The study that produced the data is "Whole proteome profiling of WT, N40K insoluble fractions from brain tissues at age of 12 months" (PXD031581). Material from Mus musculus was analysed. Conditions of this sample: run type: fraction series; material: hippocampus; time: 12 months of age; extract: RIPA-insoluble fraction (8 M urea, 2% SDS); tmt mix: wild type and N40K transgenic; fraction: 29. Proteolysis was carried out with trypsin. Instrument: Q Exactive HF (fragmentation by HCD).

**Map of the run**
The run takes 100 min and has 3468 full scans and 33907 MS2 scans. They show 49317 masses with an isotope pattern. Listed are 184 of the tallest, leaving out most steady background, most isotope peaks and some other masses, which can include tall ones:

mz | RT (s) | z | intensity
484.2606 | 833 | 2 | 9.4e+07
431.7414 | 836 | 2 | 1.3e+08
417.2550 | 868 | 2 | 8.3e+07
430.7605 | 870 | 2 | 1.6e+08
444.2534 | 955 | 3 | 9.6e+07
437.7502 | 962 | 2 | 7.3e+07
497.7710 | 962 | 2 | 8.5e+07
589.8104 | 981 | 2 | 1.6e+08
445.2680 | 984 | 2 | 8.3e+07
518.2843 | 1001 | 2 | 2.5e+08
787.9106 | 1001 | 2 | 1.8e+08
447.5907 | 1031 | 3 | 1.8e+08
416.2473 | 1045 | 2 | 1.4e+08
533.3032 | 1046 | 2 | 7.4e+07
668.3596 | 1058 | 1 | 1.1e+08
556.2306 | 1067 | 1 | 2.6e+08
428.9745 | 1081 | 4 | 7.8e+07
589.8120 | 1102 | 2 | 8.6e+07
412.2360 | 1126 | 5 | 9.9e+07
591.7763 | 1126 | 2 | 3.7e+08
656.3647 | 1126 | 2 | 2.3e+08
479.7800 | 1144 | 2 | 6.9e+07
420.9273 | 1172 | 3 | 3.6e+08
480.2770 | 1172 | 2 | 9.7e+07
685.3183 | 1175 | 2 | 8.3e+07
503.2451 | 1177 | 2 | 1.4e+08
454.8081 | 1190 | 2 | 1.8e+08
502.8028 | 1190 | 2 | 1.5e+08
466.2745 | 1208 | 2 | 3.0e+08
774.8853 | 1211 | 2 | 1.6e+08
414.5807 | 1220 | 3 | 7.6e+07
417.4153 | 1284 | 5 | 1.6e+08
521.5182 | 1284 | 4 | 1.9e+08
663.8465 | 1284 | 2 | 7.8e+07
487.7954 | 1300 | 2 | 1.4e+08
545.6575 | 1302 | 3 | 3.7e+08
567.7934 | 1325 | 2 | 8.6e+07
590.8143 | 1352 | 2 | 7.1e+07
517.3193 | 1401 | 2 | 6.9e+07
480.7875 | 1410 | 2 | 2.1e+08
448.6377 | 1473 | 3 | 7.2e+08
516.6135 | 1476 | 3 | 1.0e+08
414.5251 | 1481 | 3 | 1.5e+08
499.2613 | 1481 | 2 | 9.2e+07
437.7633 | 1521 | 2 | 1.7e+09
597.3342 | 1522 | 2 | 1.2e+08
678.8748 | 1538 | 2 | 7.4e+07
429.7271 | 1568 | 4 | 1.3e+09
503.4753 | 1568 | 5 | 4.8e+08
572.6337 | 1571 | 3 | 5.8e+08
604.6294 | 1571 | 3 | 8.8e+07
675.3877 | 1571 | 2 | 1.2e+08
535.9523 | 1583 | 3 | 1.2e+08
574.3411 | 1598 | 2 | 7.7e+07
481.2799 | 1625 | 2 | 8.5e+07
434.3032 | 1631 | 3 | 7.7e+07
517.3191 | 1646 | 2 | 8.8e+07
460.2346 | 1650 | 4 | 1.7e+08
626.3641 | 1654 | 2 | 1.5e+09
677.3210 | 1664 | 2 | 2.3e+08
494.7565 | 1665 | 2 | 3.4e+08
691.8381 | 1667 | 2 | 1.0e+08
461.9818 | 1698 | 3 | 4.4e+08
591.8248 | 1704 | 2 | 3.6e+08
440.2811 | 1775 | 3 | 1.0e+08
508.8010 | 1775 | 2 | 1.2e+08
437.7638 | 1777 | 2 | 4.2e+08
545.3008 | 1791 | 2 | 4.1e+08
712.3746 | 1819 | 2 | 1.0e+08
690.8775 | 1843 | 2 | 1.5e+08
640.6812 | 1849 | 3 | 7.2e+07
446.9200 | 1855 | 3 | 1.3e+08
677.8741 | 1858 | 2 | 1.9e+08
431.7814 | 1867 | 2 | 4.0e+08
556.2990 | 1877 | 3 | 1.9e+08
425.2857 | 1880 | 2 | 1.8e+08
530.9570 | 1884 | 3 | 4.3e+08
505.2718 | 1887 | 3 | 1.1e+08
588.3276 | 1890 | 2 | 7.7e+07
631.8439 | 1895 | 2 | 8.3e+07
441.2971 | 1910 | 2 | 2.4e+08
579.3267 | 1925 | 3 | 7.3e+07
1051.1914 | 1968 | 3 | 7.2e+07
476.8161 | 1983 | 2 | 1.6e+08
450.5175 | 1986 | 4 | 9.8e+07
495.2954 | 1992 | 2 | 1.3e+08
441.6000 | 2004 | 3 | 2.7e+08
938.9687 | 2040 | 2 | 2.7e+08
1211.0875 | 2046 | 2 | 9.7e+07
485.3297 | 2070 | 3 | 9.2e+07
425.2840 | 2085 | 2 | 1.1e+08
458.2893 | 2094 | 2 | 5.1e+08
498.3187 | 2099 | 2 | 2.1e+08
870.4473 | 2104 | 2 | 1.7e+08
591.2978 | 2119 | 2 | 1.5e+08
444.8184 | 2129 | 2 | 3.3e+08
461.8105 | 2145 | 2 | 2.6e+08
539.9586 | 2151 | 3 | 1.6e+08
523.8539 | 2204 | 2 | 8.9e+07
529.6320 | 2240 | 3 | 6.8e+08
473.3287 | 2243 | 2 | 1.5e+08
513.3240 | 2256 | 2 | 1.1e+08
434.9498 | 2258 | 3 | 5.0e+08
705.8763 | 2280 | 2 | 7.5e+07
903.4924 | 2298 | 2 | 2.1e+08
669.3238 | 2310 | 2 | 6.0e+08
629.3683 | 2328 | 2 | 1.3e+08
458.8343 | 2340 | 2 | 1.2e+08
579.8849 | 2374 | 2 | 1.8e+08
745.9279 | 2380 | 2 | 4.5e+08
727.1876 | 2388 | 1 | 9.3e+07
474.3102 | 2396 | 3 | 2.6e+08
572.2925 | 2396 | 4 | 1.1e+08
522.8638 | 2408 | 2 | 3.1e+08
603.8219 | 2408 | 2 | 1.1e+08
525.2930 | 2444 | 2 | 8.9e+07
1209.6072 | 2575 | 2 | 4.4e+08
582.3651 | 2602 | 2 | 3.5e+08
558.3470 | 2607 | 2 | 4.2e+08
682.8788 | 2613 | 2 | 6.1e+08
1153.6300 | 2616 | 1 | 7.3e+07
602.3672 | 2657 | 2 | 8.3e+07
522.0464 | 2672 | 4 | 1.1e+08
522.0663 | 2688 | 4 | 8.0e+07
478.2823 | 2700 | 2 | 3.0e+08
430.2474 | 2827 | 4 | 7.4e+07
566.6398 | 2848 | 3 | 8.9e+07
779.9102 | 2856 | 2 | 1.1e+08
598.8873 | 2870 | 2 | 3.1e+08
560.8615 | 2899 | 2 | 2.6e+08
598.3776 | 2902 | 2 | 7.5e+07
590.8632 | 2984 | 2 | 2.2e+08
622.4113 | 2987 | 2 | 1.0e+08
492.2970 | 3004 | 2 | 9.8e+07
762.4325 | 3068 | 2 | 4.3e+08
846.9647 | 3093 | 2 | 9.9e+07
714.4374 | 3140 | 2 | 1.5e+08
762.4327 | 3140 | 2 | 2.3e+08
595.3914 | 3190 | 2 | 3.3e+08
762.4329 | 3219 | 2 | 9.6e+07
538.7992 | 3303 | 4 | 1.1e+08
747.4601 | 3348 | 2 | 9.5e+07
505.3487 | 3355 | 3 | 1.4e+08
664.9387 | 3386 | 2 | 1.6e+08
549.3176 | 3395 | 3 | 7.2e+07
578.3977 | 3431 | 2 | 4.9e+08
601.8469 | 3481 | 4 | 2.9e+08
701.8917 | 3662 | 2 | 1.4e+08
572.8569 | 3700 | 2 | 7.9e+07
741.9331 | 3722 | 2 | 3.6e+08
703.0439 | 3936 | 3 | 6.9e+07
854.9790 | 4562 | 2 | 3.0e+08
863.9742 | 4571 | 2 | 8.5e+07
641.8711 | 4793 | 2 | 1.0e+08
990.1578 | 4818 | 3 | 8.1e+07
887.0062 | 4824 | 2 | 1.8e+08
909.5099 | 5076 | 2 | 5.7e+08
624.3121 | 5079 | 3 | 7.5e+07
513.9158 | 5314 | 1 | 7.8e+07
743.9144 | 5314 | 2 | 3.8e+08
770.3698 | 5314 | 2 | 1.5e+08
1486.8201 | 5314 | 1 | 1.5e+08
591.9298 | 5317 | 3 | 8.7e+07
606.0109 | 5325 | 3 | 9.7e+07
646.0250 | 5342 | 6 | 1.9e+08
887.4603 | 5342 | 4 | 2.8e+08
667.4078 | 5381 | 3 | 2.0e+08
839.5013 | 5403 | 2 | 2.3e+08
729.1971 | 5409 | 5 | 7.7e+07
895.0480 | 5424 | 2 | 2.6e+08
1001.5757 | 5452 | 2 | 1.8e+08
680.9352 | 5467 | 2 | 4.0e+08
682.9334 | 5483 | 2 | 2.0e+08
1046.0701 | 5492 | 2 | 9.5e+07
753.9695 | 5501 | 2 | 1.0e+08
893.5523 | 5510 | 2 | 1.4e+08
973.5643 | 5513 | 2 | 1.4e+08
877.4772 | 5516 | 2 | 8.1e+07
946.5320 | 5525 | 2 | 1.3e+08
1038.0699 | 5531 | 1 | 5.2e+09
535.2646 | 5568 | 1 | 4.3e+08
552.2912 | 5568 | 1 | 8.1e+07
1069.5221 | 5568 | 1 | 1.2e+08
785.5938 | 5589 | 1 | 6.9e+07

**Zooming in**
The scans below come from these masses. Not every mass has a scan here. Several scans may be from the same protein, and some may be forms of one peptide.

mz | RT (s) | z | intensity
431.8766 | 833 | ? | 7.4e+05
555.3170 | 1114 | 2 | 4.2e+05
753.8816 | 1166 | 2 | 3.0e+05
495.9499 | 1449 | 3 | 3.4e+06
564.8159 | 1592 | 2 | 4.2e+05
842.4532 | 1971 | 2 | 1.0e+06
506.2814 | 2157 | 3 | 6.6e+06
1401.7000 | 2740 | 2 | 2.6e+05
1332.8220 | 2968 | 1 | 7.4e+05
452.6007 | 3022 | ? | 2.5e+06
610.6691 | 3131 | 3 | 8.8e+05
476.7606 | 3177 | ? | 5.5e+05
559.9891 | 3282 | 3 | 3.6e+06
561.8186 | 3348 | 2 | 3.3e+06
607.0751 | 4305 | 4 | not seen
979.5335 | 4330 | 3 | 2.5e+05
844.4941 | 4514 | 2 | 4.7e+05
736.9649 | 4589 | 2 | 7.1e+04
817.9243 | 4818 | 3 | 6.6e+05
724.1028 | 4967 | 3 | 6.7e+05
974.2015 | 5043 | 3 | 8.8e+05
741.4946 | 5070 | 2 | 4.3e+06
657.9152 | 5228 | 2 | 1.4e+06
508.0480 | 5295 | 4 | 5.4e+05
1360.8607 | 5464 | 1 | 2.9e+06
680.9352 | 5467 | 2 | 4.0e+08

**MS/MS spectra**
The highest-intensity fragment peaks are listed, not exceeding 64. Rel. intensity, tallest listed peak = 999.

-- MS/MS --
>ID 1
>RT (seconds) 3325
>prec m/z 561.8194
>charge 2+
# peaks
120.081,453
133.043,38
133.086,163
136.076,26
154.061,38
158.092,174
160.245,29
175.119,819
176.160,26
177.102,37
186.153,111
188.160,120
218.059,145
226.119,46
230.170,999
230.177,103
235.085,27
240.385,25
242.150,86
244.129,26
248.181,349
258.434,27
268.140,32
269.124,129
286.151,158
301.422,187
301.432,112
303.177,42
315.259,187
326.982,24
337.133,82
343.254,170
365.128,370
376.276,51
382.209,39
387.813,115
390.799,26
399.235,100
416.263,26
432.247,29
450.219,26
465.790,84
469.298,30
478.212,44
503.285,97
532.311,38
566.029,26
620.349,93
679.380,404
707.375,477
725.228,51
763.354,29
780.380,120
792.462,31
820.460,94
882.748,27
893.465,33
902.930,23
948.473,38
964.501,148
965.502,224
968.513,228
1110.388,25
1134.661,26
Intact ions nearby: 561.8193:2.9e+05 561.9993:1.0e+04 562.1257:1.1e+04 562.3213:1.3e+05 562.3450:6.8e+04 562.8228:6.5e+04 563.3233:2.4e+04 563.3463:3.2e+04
Peptide: (tmt)-IC(cam)GFLQR
Reliability: confident, 98%
Other candidates: -
From: Glutamate decarboxylase 1 (Gad1, P48318)
Fragment ions: intact tag (230.170); y1 (175.119); b4 (707.375); immonium F (120.081); a4 (679.380); int(C(cam)GF) (365.128); a1 (315.259); y1-NH3 (158.092); b1 (343.254); y2-NH3 (286.151); y6 (780.380); y3-NH3 (399.235); b2 (503.285); b5 (820.460); y5 (620.349); int(C(cam)GFL) (478.212); y2 (303.177); immonium C(cam) (133.043); a3 (532.311); a5 (792.462); y6-NH3 (763.354); y3 (416.263)

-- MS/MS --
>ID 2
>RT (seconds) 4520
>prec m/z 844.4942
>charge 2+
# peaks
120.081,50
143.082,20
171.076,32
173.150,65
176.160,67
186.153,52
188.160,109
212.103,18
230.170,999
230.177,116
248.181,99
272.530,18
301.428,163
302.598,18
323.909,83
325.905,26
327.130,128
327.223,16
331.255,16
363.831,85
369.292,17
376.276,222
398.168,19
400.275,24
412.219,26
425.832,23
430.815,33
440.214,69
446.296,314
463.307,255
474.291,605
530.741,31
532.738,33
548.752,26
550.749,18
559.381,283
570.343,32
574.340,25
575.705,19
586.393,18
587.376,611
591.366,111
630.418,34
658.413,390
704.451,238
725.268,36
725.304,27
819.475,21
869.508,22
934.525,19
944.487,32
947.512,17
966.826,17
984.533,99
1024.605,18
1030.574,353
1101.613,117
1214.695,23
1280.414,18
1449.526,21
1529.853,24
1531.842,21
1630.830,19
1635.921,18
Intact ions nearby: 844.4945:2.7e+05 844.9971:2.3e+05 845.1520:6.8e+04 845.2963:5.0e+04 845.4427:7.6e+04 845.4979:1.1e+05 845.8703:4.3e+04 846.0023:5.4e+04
Peptide: (tmt)-PFLAPNDLQSK(tmt)
Reliability: confident, 99%
Other candidates: -
From: Atlastin-1 (Atl1, Q8BH66)
Fragment ions: intact tag (230.170); b3 (587.376); b2 (474.291); b4 (658.413); y7 (1030.574); a2 (446.296); a3 (559.381); y2 (463.307); y4 (704.451); y1 (376.276); int(PND) (327.130); y8 (1101.613); y3 (591.366); b7 (984.533); int(PNDL) (440.214); immonium F (120.081); a4 (630.418); y3-NH3 (574.340); y9 (1214.695); b6 (869.508); y5 (819.475); int(APND) (398.168); int(PN) (212.103); b1 (327.223)

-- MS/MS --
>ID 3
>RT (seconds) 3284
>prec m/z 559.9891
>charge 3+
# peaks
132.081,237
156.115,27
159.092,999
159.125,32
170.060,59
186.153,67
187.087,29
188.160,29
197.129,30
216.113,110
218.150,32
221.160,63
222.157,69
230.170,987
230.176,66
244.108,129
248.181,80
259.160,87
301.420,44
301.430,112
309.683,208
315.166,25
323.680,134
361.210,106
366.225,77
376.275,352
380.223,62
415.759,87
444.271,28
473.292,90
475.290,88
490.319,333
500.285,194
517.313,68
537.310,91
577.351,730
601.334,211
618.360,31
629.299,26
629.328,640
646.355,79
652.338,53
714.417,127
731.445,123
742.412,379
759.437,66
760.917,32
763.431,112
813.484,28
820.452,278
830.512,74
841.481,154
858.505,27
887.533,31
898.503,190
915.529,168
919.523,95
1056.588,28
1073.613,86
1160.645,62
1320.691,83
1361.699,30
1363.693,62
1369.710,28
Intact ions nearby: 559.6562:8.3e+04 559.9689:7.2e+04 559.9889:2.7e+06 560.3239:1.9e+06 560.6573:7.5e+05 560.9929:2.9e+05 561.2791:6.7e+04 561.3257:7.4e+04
Peptide: (tmt)-MREIVGWSNK(tmt)
Reliability: confident, 99%
Other candidates: -
From: Glutamate decarboxylase 1 (Gad1, P48318)
Fragment ions: immonium W (159.092); intact tag (230.170); y3 (577.351); b3-NH3 (629.328); b4-NH3 (742.412); y1 (376.275); y2 (490.319); y5 (820.452); b2-NH3 (500.285); b6-NH3 (898.503); b6 (915.529); b5-NH3 (841.481); b3^2 (323.680); int(GW) (244.108); a4 (731.445); y4 (763.431); int(GW-CO) (216.113); b1 (361.210); y6 (919.523); y2-NH3 (473.292); b2^2 (259.160); b3 (646.355); a5 (830.512); b2 (517.313); b4 (759.437); b4^2 (380.223); a3 (618.360); a6 (887.533); b5 (858.505); b3-NH3^2 (315.166)

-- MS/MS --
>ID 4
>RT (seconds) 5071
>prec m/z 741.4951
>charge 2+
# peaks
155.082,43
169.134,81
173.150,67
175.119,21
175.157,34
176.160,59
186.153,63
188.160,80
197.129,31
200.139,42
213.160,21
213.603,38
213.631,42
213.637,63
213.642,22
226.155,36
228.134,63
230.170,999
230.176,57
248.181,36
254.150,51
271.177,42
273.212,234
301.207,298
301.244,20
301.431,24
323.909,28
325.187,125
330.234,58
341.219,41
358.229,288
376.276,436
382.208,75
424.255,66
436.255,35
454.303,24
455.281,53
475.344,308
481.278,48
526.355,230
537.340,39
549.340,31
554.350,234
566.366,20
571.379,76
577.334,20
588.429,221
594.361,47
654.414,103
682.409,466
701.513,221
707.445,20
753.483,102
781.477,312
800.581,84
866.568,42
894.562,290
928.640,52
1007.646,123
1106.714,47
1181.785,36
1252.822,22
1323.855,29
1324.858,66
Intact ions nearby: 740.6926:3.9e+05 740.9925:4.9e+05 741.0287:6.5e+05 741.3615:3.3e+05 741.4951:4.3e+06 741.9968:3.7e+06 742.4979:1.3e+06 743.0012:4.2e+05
Peptide: (tmt)-AGPVQVLIVK(tmt)
Reliability: confident, 99%
Other candidates: -
From: Atlastin-1 (Atl1, Q8BH66)
Fragment ions: intact tag (230.170); b5 (682.409); y1 (376.276); b6 (781.477); y2 (475.344); b1 (301.207); b7 (894.562); b2 (358.229); a1 (273.212); b4 (554.350); a4 (526.355); y4 (701.513); y3 (588.429); int(PVQ) (325.187); b8 (1007.646); a5 (654.414); a6 (753.483); y5 (800.581); int(PV-CO) (169.134); int(GPVQ) (382.208); int(PVQV) (424.255); int(VQ) (228.134); a2 (330.234); b3 (455.281); y6 (928.640); int(GPV) (254.150); b9 (1106.714); int(GP) (155.082); int(VQ-CO) (200.139); a7 (866.568); int(QVL) (341.219); int(PVQVL) (537.340); y9 (1181.785); int(PV) (197.129); int(QVLI) (454.303); int(VL) (213.160)

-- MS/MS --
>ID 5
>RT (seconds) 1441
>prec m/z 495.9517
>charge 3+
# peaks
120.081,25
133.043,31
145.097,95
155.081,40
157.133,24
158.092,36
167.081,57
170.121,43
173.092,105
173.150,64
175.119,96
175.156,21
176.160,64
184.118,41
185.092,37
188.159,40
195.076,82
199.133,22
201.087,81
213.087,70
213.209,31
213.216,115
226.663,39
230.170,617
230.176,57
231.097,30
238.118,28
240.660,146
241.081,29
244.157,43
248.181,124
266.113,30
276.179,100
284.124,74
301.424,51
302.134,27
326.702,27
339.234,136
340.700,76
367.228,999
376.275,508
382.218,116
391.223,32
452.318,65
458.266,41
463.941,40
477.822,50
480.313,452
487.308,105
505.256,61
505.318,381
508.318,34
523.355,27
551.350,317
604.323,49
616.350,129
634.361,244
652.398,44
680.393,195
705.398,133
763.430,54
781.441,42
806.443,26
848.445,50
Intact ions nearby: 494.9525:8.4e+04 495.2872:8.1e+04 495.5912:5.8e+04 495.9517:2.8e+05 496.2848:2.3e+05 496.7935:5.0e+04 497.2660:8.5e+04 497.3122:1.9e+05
Peptide: (tmt)-HLAETAEEK(tmt)
Reliability: confident, 99%
Other candidates: -
From: Neuron navigator 1 (Nav1, Q8CH77)
Fragment ions: b1 (367.228); intact tag (230.170); y1 (376.275); b2 (480.313); y2 (505.318); b3 (551.350); y3 (634.361); b4 (680.393); b2^2 (240.660); a1 (339.234); y4 (705.398); y3-H2O (616.350); b5-H2O^2 (382.218); int(TA) (173.092); y2-H2O (487.308); b3^2 (276.179); int(TA-CO) (145.097); int(AE) (201.087); b4^2 (340.700); int(AET-H2O) (284.124); int(ET-H2O) (213.087); a2 (452.318); b5-H2O (763.430); a4 (652.398); y2-H2O^2 (244.157); b5 (781.441); b1^2 (184.118); int(TA-H2O) (155.081); b5^2 (391.223); int(ET) (231.097); int(AET) (302.134); a3 (523.355); y5 (806.443)

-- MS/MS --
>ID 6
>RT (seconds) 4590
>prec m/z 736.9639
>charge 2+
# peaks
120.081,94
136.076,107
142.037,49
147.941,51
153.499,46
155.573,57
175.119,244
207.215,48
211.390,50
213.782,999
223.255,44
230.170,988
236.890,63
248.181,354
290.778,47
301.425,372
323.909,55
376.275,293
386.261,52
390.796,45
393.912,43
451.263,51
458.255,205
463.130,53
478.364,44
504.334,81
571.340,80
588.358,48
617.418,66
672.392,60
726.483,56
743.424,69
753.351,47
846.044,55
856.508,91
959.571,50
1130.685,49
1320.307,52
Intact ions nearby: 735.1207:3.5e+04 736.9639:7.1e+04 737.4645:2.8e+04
Peptide: (tmt)-NNLTALIQK(tmt)
Reliability: confident, 99%
Other candidates: -
From: Nesprin-2 (Syne2, Q6ZWQ0)
Fragment ions: intact tag (230.170); y1 (376.275); b2 (458.255); b6 (856.508); y2 (504.334); b3 (571.340); b5 (743.424); y3 (617.418); b4 (672.392)

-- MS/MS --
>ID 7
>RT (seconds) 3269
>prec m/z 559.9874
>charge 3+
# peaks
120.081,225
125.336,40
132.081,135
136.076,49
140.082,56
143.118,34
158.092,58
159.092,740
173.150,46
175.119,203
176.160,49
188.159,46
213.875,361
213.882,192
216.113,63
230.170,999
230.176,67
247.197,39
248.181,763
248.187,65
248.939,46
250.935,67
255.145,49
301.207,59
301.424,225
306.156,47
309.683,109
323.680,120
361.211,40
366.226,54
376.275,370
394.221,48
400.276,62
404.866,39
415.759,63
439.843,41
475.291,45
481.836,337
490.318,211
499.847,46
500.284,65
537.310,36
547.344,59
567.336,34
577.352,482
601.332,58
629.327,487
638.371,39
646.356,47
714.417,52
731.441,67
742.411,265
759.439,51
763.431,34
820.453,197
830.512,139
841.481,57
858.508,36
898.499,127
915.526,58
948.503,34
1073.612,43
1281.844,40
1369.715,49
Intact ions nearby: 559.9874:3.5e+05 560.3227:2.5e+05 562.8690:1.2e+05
The same precursor as scan 3 and at about the same time. Recurring here: that scan's b4, b5, b6, y1, y2, y3, y4 and y5.
Peptide: (tmt)-MREIVGWSNK(tmt)
Reliability: confident, 99%
Other candidates: -
From: Glutamate decarboxylase 1 (Gad1, P48318)
Fragment ions: intact tag (230.170); immonium W (159.092); b3-NH3 (629.327); y3 (577.352); y1 (376.275); b4-NH3 (742.411); y2 (490.318); y5 (820.453); a5 (830.512); b6-NH3 (898.499); b3^2 (323.680); a4 (731.441); b2-NH3 (500.284); b6 (915.526); b5-NH3 (841.481); b4 (759.439); b3 (646.356); b1 (361.211); b5 (858.508); y4 (763.431)

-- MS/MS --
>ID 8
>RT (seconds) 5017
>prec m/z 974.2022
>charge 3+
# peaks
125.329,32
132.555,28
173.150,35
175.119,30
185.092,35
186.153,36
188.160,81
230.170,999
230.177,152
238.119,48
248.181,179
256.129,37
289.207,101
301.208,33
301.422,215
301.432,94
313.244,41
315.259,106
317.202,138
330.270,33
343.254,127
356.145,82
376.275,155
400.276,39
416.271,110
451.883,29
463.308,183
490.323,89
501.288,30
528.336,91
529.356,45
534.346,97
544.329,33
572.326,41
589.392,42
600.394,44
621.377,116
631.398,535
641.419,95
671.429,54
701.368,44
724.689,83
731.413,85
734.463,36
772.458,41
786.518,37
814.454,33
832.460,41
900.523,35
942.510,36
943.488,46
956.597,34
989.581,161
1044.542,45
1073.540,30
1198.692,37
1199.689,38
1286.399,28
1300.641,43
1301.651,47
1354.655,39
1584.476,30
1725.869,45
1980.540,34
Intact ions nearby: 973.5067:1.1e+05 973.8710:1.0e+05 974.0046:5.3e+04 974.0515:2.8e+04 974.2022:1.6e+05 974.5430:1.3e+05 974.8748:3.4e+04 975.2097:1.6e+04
Peptide: (tmt)-AVQLMQQM(ox)ANSNGSILPSALSASK(tmt)
Reliability: fairly confident, 90%
Other candidates: -
From: BAR/IMD domain-containing adapter protein 2 (Baiap2, Q8BKX1)
Fragment ions: intact tag (230.170); y2 (463.308); y8 (989.581); y1 (376.275); y4 (621.377); y3 (534.346); b4 (641.419); b3 (528.336); b5 (772.458); b2 (400.276); y5 (734.463); b6 (900.523); b1 (301.208)

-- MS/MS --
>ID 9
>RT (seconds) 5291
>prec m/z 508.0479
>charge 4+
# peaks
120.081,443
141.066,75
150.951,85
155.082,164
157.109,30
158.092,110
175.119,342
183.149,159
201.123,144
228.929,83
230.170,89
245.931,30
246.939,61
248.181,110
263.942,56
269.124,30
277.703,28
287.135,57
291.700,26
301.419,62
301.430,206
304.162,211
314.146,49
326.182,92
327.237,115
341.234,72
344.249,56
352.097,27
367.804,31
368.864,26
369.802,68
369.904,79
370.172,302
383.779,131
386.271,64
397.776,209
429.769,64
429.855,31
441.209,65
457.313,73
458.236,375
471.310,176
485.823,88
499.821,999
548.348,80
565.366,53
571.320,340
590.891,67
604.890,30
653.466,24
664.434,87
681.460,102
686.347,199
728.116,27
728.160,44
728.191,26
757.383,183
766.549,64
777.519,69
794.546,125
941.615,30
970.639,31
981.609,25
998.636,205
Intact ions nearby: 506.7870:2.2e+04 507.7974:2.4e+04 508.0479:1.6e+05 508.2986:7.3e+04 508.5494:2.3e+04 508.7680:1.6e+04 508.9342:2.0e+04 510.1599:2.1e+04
Peptide: (tmt)-RPVVLFGPIADIAM(ox)ER
Reliability: fairly confident, 90%
Other candidates: -
From: Tight junction protein 2 (Tjp2, Q9Z0U1)
Fragment ions: b7^2 (499.821); immonium F (120.081); y4-CH4SO (458.236); y1 (175.119); y5-CH4SO (571.320); y2 (304.162); b5^2 (397.776); b7 (998.636); y6-CH4SO (686.347); y7-CH4SO (757.383); b6^2 (471.310); int(GP) (155.082); b5 (794.546); y1-NH3 (158.092); b4 (681.460); intact tag (230.170); b4-NH3 (664.434); b8^2 (548.348); b4^2 (341.234); b5-NH3 (777.519); a5 (766.549); b1 (386.271); y2-NH3 (287.135); b3-NH3 (565.366); a7 (970.639); b9^2 (604.890); y1-H2O (157.109); b6 (941.615); b3^2 (291.700); b7-NH3 (981.609); a4 (653.466)

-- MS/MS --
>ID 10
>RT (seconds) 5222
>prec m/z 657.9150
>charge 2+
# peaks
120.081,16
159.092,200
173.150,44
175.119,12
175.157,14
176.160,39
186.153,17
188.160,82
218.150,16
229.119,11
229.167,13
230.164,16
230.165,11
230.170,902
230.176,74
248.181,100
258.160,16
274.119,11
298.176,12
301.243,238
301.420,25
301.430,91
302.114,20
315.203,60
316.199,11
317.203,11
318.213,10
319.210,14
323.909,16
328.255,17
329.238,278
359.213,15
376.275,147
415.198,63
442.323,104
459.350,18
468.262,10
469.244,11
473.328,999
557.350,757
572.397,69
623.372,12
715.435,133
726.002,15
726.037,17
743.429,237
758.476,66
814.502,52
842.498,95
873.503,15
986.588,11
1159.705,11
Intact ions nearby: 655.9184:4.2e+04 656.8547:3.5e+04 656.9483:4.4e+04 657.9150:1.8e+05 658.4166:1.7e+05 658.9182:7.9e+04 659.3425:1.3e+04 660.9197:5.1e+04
Peptide: (tmt)-VLDWVPK(tmt)
Reliability: confident, 99%
Other candidates: -
From: Neuron navigator 1 (Nav1, Q8CH77)
Fragment ions: y2 (473.328); intact tag (230.170); b3 (557.350); b1 (329.238); a1 (301.243); b4 (743.429); immonium W (159.092); y1 (376.275); a4 (715.435); b2 (442.323); b5 (842.498); y3 (572.397); y4 (758.476); int(LDW) (415.198); a5 (814.502); int(DW) (302.114); y5 (873.503); y6 (986.588); int(LD) (229.119); int(DW-CO) (274.119)

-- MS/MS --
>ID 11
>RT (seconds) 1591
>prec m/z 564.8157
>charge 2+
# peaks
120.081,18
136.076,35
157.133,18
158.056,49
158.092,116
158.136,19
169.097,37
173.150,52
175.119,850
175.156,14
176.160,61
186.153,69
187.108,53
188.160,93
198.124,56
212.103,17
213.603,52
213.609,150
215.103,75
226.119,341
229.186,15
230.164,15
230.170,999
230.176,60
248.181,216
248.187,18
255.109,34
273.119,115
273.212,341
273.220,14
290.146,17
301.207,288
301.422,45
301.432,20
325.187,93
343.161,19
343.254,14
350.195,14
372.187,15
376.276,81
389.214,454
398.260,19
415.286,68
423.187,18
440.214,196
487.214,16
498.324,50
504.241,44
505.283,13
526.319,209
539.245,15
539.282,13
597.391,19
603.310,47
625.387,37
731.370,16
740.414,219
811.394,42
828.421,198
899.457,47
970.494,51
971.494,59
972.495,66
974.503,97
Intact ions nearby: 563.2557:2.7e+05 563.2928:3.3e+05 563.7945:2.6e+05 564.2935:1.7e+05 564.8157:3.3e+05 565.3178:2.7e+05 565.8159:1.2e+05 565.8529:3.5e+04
Peptide: (tmt)-APQVDVDR
Reliability: confident, 99%
Other candidates: -
From: Glycine--tRNA ligase (Gars1, Q9CZD3)
Fragment ions: intact tag (230.170); y1 (175.119); y3 (389.214); int(PQ) (226.119); a1 (273.212); b1 (301.207); b5 (740.414); b3 (526.319); y7 (828.421); int(PQVD) (440.214); y1-NH3 (158.092); y2-NH3 (273.119); int(PQV) (325.187); int(VD) (215.103); int(PQ-CO) (198.124); int(VD-CO) (187.108); a3 (498.324); y5 (603.310); y4 (504.241); y7-NH3 (811.394); b4 (625.387); a4 (597.391); int(QVD) (343.161); b2 (398.260); y2 (290.146); y6 (731.370); y4-NH3 (487.214); y3-NH3 (372.187); int(PQVDV) (539.282)

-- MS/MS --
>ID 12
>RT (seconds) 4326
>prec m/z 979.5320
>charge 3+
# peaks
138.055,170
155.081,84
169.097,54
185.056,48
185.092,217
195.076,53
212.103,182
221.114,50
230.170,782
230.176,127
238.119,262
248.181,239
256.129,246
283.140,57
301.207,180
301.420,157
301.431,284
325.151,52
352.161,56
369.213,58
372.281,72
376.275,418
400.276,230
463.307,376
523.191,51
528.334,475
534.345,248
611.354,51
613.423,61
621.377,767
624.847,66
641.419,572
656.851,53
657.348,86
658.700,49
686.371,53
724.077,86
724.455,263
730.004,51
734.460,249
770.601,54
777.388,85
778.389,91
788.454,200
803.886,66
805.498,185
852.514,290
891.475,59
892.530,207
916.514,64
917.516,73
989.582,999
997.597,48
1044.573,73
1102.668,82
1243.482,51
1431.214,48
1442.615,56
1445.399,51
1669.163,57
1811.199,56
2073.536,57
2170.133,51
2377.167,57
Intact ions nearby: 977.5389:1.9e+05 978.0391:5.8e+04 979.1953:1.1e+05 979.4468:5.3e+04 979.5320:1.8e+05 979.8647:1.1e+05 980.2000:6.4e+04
Compared with scan 8, this peptide measures about 15.99 Da heavier. Shared peaks include scan 8's b3, b4, y1, y2, y3, y4, y5 and y8. Moved by the same mass: scan 8's b5 to 788.454, b6 to 916.514.
Peptide: (tmt)-AVQLM(ox)QQM(ox)ANSNGSILPSALSASK(tmt)
Reliability: fairly confident, 90%
Other candidates: -
From: BAR/IMD domain-containing adapter protein 2 (Baiap2, Q8BKX1)
Fragment ions: y8 (989.582); intact tag (230.170); y4 (621.377); b4 (641.419); b3 (528.334); y1 (376.275); y2 (463.307); b6-CH4SO (852.514); b5-CH4SO (724.455); int(PSA-H2O) (238.119); y5 (734.460); y3 (534.345); int(PSA) (256.129); b2 (400.276); int(PS) (185.092); y7 (892.530); b5 (788.454); y6 (805.498); b1 (301.207); y9 (1102.668); b6 13C (917.516); b7 (1044.573); a2 (372.281); b6 (916.514); a4 (613.423); int(LPSA) (369.213)

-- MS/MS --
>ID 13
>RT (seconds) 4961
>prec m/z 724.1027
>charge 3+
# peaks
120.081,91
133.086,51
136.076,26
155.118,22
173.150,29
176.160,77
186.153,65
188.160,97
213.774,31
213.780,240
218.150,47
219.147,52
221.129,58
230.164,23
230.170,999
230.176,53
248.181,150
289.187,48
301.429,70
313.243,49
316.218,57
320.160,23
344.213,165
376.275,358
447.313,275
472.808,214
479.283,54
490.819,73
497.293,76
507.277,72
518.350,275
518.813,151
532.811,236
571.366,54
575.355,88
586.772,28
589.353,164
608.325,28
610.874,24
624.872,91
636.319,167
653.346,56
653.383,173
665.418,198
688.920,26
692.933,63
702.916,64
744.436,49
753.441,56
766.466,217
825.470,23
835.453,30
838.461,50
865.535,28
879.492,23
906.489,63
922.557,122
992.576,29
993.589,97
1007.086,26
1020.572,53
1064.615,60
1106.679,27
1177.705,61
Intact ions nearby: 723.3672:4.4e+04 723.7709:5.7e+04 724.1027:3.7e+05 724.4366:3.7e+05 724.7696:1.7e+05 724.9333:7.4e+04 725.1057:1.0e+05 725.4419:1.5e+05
Peptide: (tmt)-NYEK(tmt)ALAGVTFAAK(tmt)
Reliability: confident, 99%
Other candidates: -
From: BAR/IMD domain-containing adapter protein 2 (Baiap2, Q8BKX1)
Fragment ions: intact tag (230.170); y1 (376.275); y2 (447.313); y3 (518.350); b5^2 (532.811); y5 (766.466); y4 (665.418); b8^2 (653.383); b3 (636.319); b1 (344.213); b6^2 (589.353); y7 (922.557); b7^2 (624.872); immonium F (120.081); b4^2 (497.293); b2 (507.277); b9^2 (702.916); b6 (1177.705); b5 (1064.615); a1 (316.218); b10^2 (753.441); a2 (479.283); b10-H2O^2 (744.436); y6 (865.535); a3 (608.325); y9 (1106.679); immonium Y (136.076); int(TFA) (320.160)

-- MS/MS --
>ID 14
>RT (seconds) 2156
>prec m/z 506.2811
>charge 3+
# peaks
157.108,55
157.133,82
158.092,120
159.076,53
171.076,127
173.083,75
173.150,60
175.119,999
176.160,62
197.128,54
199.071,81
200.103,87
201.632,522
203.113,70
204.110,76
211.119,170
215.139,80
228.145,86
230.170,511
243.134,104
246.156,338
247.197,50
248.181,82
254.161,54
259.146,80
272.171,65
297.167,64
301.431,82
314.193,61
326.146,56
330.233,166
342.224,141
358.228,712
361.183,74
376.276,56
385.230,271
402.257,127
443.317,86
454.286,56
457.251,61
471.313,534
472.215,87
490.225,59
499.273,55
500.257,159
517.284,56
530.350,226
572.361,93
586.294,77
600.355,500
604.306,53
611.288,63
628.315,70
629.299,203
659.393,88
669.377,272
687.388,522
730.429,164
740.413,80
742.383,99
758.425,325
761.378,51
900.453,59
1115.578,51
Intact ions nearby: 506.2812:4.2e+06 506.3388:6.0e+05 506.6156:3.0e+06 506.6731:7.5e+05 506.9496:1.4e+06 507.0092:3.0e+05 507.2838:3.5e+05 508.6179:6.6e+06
Peptide: (tmt)-QLESAIEDARR
Reliability: confident, 99%
Other candidates: -
From: Outer dense fiber protein 2 (Odf2, A3KGV1)
Fragment ions: y1 (175.119); b1 (358.228); b2 (471.313); y3^2 (201.632); b4 (687.388); intact tag (230.170); b3 (600.355); b5 (758.425); b4-H2O (669.377); y3-NH3 (385.230); y5-NH3 (629.299); a1 (330.233); a5 (730.429); y4-NH3 (500.257); y3 (402.257); y1-NH3 (158.092); int(LE) (243.134); y6-NH3 (742.383); a3 (572.361); a4 (659.393); int(EDAR) (472.215); int(AR) (228.145); a2 (443.317); b5-H2O (740.413); y4^2 (259.146); int(LE-CO) (215.139); y5-H2O (628.315); y2-NH3 (314.193); y8-NH3 (900.453); b2-NH3 (454.286); y4 (517.284); y1-H2O (157.108); y4-H2O (499.273); int(SA) (159.076); b8 (1115.578)

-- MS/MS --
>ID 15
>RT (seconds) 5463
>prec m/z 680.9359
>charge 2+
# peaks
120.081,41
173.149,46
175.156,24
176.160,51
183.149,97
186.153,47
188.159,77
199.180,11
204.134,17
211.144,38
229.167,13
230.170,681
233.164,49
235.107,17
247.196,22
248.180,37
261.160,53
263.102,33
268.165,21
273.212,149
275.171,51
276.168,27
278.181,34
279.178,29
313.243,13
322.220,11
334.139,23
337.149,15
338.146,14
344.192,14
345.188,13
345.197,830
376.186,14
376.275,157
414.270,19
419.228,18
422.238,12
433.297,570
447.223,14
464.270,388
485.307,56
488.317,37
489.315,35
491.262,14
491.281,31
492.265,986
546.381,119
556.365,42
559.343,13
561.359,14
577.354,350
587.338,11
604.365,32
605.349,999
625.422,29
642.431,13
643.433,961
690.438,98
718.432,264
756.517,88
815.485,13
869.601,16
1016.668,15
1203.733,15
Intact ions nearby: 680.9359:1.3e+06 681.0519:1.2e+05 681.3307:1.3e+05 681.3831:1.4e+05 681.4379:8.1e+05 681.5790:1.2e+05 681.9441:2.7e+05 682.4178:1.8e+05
Peptide: (tmt)-DFLIPIGK(tmt)
Reliability: confident, 99%
Other candidates: -
From: Pyruvate dehydrogenase E1 component subunit beta, mitochondrial (Pdhb, Q9D051)
Fragment ions: b3 (605.349); b2 (492.265); y4 (643.433); b1 (345.197); intact tag (230.170); y2 (433.297); a2 (464.270); a3 (577.354); b4 (718.432); y1 (376.275); y3 (546.381); a4 (690.438); int(IP-CO) (183.149); y5 (756.517); int(FL) (261.160); int(FL-CO) (233.164); immonium F (120.081); int(IP) (211.144); y4-H2O (625.422); int(PIG) (268.165); y6 (869.601); y7 (1016.668); b5 (815.485); b3-H2O (587.338); y4^2 (322.220)

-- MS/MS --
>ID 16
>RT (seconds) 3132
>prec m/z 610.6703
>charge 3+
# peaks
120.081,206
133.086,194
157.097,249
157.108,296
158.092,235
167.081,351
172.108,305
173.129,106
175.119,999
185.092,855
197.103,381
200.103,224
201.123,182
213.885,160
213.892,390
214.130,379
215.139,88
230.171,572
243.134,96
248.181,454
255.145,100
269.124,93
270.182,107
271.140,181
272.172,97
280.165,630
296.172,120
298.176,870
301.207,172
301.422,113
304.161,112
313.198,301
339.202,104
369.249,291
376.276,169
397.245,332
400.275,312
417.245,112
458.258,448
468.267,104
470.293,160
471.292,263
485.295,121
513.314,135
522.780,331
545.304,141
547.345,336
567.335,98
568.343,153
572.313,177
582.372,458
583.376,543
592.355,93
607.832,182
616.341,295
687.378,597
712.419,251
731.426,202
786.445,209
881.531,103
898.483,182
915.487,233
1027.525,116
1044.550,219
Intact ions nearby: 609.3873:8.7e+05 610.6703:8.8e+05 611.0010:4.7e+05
Peptide: (tmt)-TRLEADEVAAQLER
Reliability: confident, 99%
Other candidates: -
From: Outer dense fiber protein 2 (Odf2, A3KGV1)
Fragment ions: y1 (175.119); y6 (687.378); intact tag (230.171); b3-NH3 (583.376); b6^2 (458.258); b7^2 (522.780); y1-H2O (157.108); y5 (616.341); b4-NH3 (712.419); y1-NH3 (158.092); y8 (915.487); b7 (1044.550); y7 (786.445); b6-NH3 (898.483); b9^2 (607.832); int(AAQ) (271.140); b8^2 (572.313); b2-NH3 (470.293); y4 (545.304); b7-NH3 (1027.525); y3 (417.245); y2 (304.161)

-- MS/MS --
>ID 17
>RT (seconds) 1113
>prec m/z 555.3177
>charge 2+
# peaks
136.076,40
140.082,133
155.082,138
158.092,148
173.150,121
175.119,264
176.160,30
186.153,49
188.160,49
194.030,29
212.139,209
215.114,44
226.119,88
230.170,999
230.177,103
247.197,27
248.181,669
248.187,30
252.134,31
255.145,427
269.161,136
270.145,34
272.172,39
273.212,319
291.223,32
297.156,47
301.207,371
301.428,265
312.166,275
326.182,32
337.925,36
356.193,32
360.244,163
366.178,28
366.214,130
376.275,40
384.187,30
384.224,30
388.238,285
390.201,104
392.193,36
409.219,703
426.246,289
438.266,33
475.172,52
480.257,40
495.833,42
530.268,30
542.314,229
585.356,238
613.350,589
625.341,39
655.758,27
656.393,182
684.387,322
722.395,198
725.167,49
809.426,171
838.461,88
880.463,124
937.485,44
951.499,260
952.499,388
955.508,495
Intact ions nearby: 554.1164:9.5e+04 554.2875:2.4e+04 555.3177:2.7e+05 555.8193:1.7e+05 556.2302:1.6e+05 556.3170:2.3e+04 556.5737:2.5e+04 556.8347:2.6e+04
Peptide: (tmt)-ASPGAAPGPR
Reliability: confident, 99%
Other candidates: -
From: Leucine-rich repeat-containing protein 75A (Lrrc75a, Q7TSF4)
Fragment ions: intact tag (230.170); y4-NH3 (409.219); b5 (613.350); y2-NH3 (255.145); b1 (301.207); b6 (684.387); a1 (273.212); y4 (426.246); b2 (388.238); y3-NH3 (312.166); y1 (175.119); a5 (585.356); b4 (542.314); y8 (722.395); a6 (656.393); y9 (809.426); a2 (360.244); y1-NH3 (158.092); int(PG) (155.082); b8 (838.461); int(PGA) (226.119); int(PGAA) (297.156); y5-NH3 (480.257); y2 (272.172); y7 (625.341); int(PGP) (252.134)

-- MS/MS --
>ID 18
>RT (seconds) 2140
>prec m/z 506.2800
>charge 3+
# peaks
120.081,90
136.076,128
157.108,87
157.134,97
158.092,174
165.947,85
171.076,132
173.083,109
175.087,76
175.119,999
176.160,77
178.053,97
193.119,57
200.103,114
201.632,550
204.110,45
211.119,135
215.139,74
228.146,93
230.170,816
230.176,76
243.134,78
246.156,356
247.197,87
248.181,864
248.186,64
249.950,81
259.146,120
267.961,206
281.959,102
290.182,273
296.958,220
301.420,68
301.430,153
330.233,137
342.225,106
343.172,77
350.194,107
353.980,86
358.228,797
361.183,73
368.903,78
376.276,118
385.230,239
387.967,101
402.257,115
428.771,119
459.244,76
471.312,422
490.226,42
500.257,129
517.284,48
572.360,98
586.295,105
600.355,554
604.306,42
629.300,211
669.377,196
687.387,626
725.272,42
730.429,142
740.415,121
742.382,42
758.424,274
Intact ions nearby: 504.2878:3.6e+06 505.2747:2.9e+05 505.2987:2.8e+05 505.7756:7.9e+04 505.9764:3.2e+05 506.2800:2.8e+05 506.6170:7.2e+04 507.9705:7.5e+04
The same precursor as scan 14 and at about the same time. Shared peaks include that scan's b3, b4, b5, y1, y3, y3^2, y4 and y4^2.
Peptide: (tmt)-QLESAIEDARR
Reliability: confident, 99%
Other candidates: -
From: Outer dense fiber protein 2 (Odf2, A3KGV1)
Fragment ions: y1 (175.119); intact tag (230.170); b1 (358.228); b4 (687.387); b3 (600.355); y3^2 (201.632); b2 (471.312); b5 (758.424); y3-NH3 (385.230); y5-NH3 (629.300); b4-H2O (669.377); y1-NH3 (158.092); a5 (730.429); a1 (330.233); y4-NH3 (500.257); b5-H2O (740.415); y4^2 (259.146); y3 (402.257); a3 (572.360); int(AR) (228.146); y1-H2O (157.108); int(LE) (243.134); int(DAR) (343.172); y8^2 (459.244); int(LE-CO) (215.139); y3-NH3^2 (193.119); y4 (517.284); y6-NH3 (742.382)

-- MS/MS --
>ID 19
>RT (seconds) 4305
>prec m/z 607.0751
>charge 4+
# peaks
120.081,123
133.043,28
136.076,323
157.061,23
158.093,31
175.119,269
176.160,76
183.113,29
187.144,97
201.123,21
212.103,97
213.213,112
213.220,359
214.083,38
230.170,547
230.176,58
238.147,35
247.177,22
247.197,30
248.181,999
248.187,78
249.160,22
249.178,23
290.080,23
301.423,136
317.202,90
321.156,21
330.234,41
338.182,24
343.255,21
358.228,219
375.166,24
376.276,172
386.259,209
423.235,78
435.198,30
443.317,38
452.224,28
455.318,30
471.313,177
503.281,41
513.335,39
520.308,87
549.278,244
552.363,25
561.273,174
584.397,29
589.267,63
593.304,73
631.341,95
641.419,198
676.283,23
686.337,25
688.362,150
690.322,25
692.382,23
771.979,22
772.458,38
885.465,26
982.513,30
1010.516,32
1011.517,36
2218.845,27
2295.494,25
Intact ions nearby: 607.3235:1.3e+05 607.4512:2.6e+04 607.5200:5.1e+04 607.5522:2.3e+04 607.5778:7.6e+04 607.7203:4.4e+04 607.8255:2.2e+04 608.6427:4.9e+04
Peptide: (tmt)-QLLGMVC(cam)EVRPQVHPNYR
Reliability: confident, 99%
Other candidates: -
From: V-type proton ATPase subunit G 2 (Atp6v1g2, Q9WTT4)
Fragment ions: intact tag (230.170); immonium Y (136.076); y1 (175.119); y4 (549.278); b1 (358.228); b4 (641.419); b2 (471.313); a1 (330.234); b5 (772.458); a2 (443.317); y8 13C (1011.517); y8 (1010.516); y1-NH3 (158.093); y3-NH3 (435.198); b3 (584.397); immonium C(cam) (133.043); y3 (452.224); y5 (686.337); y2 (338.182); int(PNY) (375.166); y2-NH3 (321.156)

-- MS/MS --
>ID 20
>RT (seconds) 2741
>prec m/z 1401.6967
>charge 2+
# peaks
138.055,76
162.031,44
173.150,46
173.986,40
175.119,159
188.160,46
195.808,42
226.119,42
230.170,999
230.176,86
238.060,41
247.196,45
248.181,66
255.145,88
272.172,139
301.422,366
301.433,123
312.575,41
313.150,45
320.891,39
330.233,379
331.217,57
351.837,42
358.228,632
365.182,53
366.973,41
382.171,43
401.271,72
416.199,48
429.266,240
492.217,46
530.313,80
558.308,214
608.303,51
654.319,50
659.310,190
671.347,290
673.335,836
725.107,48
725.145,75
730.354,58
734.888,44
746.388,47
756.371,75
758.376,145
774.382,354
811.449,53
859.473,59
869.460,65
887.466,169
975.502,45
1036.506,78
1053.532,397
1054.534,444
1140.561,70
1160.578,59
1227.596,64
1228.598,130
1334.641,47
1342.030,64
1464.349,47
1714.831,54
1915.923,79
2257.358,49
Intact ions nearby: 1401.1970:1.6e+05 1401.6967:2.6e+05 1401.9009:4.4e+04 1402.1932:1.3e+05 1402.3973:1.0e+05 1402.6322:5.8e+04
Peptide: (tmt)-QAEDTISNASSQLSSPPTSPQSSPR isolated at M+1
Reliability: fairly confident, 95%
Other candidates: -
From: Rap guanine nucleotide exchange factor 2 (Rapgef2, Q8CHG7)
Fragment ions: intact tag (230.170); b4 (673.335); b1 (358.228); y10 13C (1054.534); y10 (1053.532); a1 (330.233); b5 (774.382); y6 (671.347); b2 (429.266); b3 (558.308); b6 (887.466); y1 (175.119); y7 (758.376); y2 (272.172); b10-H2O (1228.598); y2-NH3 (255.145); a3 (530.313); y10-NH3 (1036.506); b5-H2O (756.371); a2 (401.271); y11 (1140.561); b6-H2O (869.460); y12 (1227.596); a6 (859.473); int(PPTSPQ) (608.303); y6-NH3 (654.319); a5 (746.388); int(SPQ) (313.150); int(PQ) (226.119)

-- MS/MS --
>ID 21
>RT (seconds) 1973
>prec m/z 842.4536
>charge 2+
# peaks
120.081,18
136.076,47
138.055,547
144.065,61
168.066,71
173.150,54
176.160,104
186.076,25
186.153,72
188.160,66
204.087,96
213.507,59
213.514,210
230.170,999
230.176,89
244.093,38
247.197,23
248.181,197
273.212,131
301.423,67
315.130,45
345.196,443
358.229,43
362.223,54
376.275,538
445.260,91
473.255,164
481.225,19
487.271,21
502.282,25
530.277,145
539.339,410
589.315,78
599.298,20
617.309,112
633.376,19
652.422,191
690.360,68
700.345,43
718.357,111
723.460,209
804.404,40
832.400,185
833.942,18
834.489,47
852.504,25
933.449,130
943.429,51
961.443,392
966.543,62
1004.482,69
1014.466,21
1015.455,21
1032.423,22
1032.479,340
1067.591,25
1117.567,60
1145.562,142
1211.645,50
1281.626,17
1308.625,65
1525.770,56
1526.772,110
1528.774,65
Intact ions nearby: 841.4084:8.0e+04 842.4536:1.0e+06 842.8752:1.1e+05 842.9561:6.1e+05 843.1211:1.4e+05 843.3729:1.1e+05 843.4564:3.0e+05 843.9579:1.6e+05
Peptide: (tmt)-DQGSTNEALYK(tmt)
Reliability: confident, 99%
Other candidates: -
From: Atlastin-1 (Atl1, Q8BH66)
Fragment ions: intact tag (230.170); y1 (376.275); b1 (345.196); y2 (539.339); b7 (961.443); b8 (1032.479); y4 (723.460); y3 (652.422); b6 (832.400); b2 (473.255); b3 (530.277); b9 (1145.562); a7 (933.449); b4 (617.309); b5 (718.357); a2 (445.260); a4 (589.315); a8 (1004.482); a5 (690.360); b10 (1308.625); y6 (966.543); a9 (1117.567); b7-H2O (943.429); y9 (1211.645); immonium Y (136.076); y5-H2O (834.489); int(NEA) (315.130); b5-H2O (700.345); a6 (804.404); int(NE) (244.093); a3 (502.282); y5 (852.504); y7 (1067.591); b8-NH3 (1015.455); b8-H2O (1014.466); b4-H2O (599.298); p-NH3^2 (833.942)

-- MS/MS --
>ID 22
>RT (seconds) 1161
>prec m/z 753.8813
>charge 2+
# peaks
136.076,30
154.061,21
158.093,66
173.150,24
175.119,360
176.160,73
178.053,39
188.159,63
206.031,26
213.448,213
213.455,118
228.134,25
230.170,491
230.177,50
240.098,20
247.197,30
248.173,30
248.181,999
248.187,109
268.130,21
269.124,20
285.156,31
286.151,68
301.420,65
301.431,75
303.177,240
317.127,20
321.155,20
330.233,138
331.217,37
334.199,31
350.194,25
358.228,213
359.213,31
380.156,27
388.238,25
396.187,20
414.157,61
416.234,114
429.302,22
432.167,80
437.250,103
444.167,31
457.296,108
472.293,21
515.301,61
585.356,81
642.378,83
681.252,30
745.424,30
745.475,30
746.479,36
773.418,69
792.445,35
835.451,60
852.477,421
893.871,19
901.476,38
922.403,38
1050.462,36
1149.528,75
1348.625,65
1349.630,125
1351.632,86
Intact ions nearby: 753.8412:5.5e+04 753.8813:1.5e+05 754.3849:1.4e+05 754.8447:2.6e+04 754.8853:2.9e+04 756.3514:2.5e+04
Peptide: (tmt)-QVQGMQSSQ(deam)QR
Reliability: fairly confident, 95%
Other candidates: -
From: V-type proton ATPase subunit G 2 (Atp6v1g2, Q9WTT4)
Fragment ions: intact tag (230.170); y1 (175.119); y2 (303.177); b1 (358.228); a1 (330.233); b2 (457.296); b4 (642.378); b3 (585.356); y10 (1149.528); b5 (773.418); y2-NH3 (286.151); y1-NH3 (158.093); b6 (901.476); y8 (922.403); y9 (1050.462); int(VQG) (285.156); a5 (745.424); a2 (429.302); int(QGM) (317.127)

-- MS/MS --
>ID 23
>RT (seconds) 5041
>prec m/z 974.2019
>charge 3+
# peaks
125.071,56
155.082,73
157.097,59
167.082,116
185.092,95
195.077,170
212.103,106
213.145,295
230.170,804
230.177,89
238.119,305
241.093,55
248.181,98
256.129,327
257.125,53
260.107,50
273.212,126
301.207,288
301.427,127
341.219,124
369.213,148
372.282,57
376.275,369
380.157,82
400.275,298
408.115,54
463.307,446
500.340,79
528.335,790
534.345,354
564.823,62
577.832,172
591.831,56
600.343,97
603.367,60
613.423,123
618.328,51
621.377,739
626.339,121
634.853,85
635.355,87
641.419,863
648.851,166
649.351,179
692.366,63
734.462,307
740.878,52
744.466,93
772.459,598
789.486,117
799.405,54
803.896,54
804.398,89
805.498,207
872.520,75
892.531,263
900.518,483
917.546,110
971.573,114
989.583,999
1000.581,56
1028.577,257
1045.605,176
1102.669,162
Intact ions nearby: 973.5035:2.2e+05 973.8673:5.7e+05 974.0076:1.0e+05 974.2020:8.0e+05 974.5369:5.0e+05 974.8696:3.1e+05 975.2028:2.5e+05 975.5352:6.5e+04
Same precursor as scan 8 and at about the same time. Shared peaks include scan 8's b5, b6, y1, y2, y3, y4, y5 and y8.
Peptide: (tmt)-AVQLMQQM(ox)ANSNGSILPSALSASK(tmt)
Reliability: fairly confident, 90%
Other candidates: -
From: BAR/IMD domain-containing adapter protein 2 (Baiap2, Q8BKX1)
Fragment ions: y8 (989.583); b4 (641.419); intact tag (230.170); b3 (528.335); y4 (621.377); b5 (772.459); b6 (900.518); y2 (463.307); y1 (376.275); y3 (534.345); int(PSA) (256.129); y5 (734.462); int(PSA-H2O) (238.119); b2 (400.275); b1 (301.207); y7 (892.531); b7 (1028.577); y6 (805.498); y9 (1102.669); int(LPSA) (369.213); a1 (273.212); int(VQL) (341.219); a4 (613.423); int(PS-H2O) (167.082); y8-H2O (971.573); int(PS) (185.092); a5 (744.466); a3 (500.340); a6 (872.520); y4-H2O (603.367); int(PS-CO) (157.097); a2 (372.282); a7 (1000.581); int(QQ) (257.125); int(MQ) (260.107)

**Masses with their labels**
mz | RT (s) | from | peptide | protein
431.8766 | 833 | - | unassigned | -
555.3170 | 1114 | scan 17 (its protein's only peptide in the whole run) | (tmt)-ASPGAAPGPR | Lrrc75a (rests on one peptide)
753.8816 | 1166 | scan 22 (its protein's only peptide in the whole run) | (tmt)-QVQGMQSSQ(deam)QR | Atp6v1g2 (rests on one peptide)
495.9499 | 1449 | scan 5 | (tmt)-HLAETAEEK(tmt) | Nav1
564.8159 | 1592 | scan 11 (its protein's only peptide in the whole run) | (tmt)-APQVDVDR | Gars1 (rests on one peptide)
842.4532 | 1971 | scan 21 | (tmt)-DQGSTNEALYK(tmt) | Atl1
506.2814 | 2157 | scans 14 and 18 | (tmt)-QLESAIEDARR | Odf2
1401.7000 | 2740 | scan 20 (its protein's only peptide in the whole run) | (tmt)-QAEDTISNASSQLSSPPTSPQSSPR isolated at M+1 | Rapgef2 (rests on one peptide)
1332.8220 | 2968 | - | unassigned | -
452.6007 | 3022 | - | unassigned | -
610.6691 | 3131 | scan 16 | (tmt)-TRLEADEVAAQLER | Odf2
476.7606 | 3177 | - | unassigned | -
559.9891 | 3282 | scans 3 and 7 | (tmt)-MREIVGWSNK(tmt) | Gad1
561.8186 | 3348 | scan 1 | (tmt)-IC(cam)GFLQR | Gad1
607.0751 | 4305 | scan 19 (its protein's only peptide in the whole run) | (tmt)-QLLGMVC(cam)EVRPQVHPNYR | Atp6v1g2 (rests on one peptide)
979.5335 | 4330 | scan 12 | (tmt)-AVQLM(ox)QQM(ox)ANSNGSILPSALSASK(tmt) | Baiap2
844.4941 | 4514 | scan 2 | (tmt)-PFLAPNDLQSK(tmt) | Atl1
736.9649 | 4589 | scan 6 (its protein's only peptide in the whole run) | (tmt)-NNLTALIQK(tmt) | Syne2 (rests on one peptide)
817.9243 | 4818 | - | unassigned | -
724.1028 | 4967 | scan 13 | (tmt)-NYEK(tmt)ALAGVTFAAK(tmt) | Baiap2
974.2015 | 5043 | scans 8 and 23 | (tmt)-AVQLMQQM(ox)ANSNGSILPSALSASK(tmt) | Baiap2
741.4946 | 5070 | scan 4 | (tmt)-AGPVQVLIVK(tmt) | Atl1
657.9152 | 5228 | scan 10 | (tmt)-VLDWVPK(tmt) | Nav1
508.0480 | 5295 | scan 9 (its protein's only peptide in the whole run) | (tmt)-RPVVLFGPIADIAM(ox)ER | Tjp2 (rests on one peptide)
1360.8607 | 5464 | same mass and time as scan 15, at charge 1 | (tmt)-DFLIPIGK(tmt) | Pdhb
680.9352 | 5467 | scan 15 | (tmt)-DFLIPIGK(tmt) | Pdhb

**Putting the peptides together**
- Scans 1, 3 and 7: 2 peptides of Glutamate decarboxylase 1 (Gad1, P48318). These scans cover residues 46-52 and 232-241 of its 593 residues.
- Scans 2, 4 and 21: 3 peptides of Atlastin-1 (Atl1, Q8BH66). These scans cover residues 32-41, 380-390 and 516-526 of its 558 residues.
- Scans 5 and 10: 2 peptides of Neuron navigator 1 (Nav1, Q8CH77). These scans cover residues 1125-1133 and 1713-1719 of its 1875 residues.
- Scans 8, 12, 13 and 23: 2 peptides of BAR/IMD domain-containing adapter protein 2 (Baiap2, Q8BKX1). These scans cover residues 37-50 and 240-263 of its 535 residues.
- Scans 14, 16 and 18: 2 peptides of Outer dense fiber protein 2 (Odf2, A3KGV1). These scans cover residues 553-566 and 714-724 of its 830 residues.
- Scans 19 and 22: 2 peptides of V-type proton ATPase subunit G 2 (Atp6v1g2, Q9WTT4). These scans cover residues 80-90 and 98-115 of its 118 residues.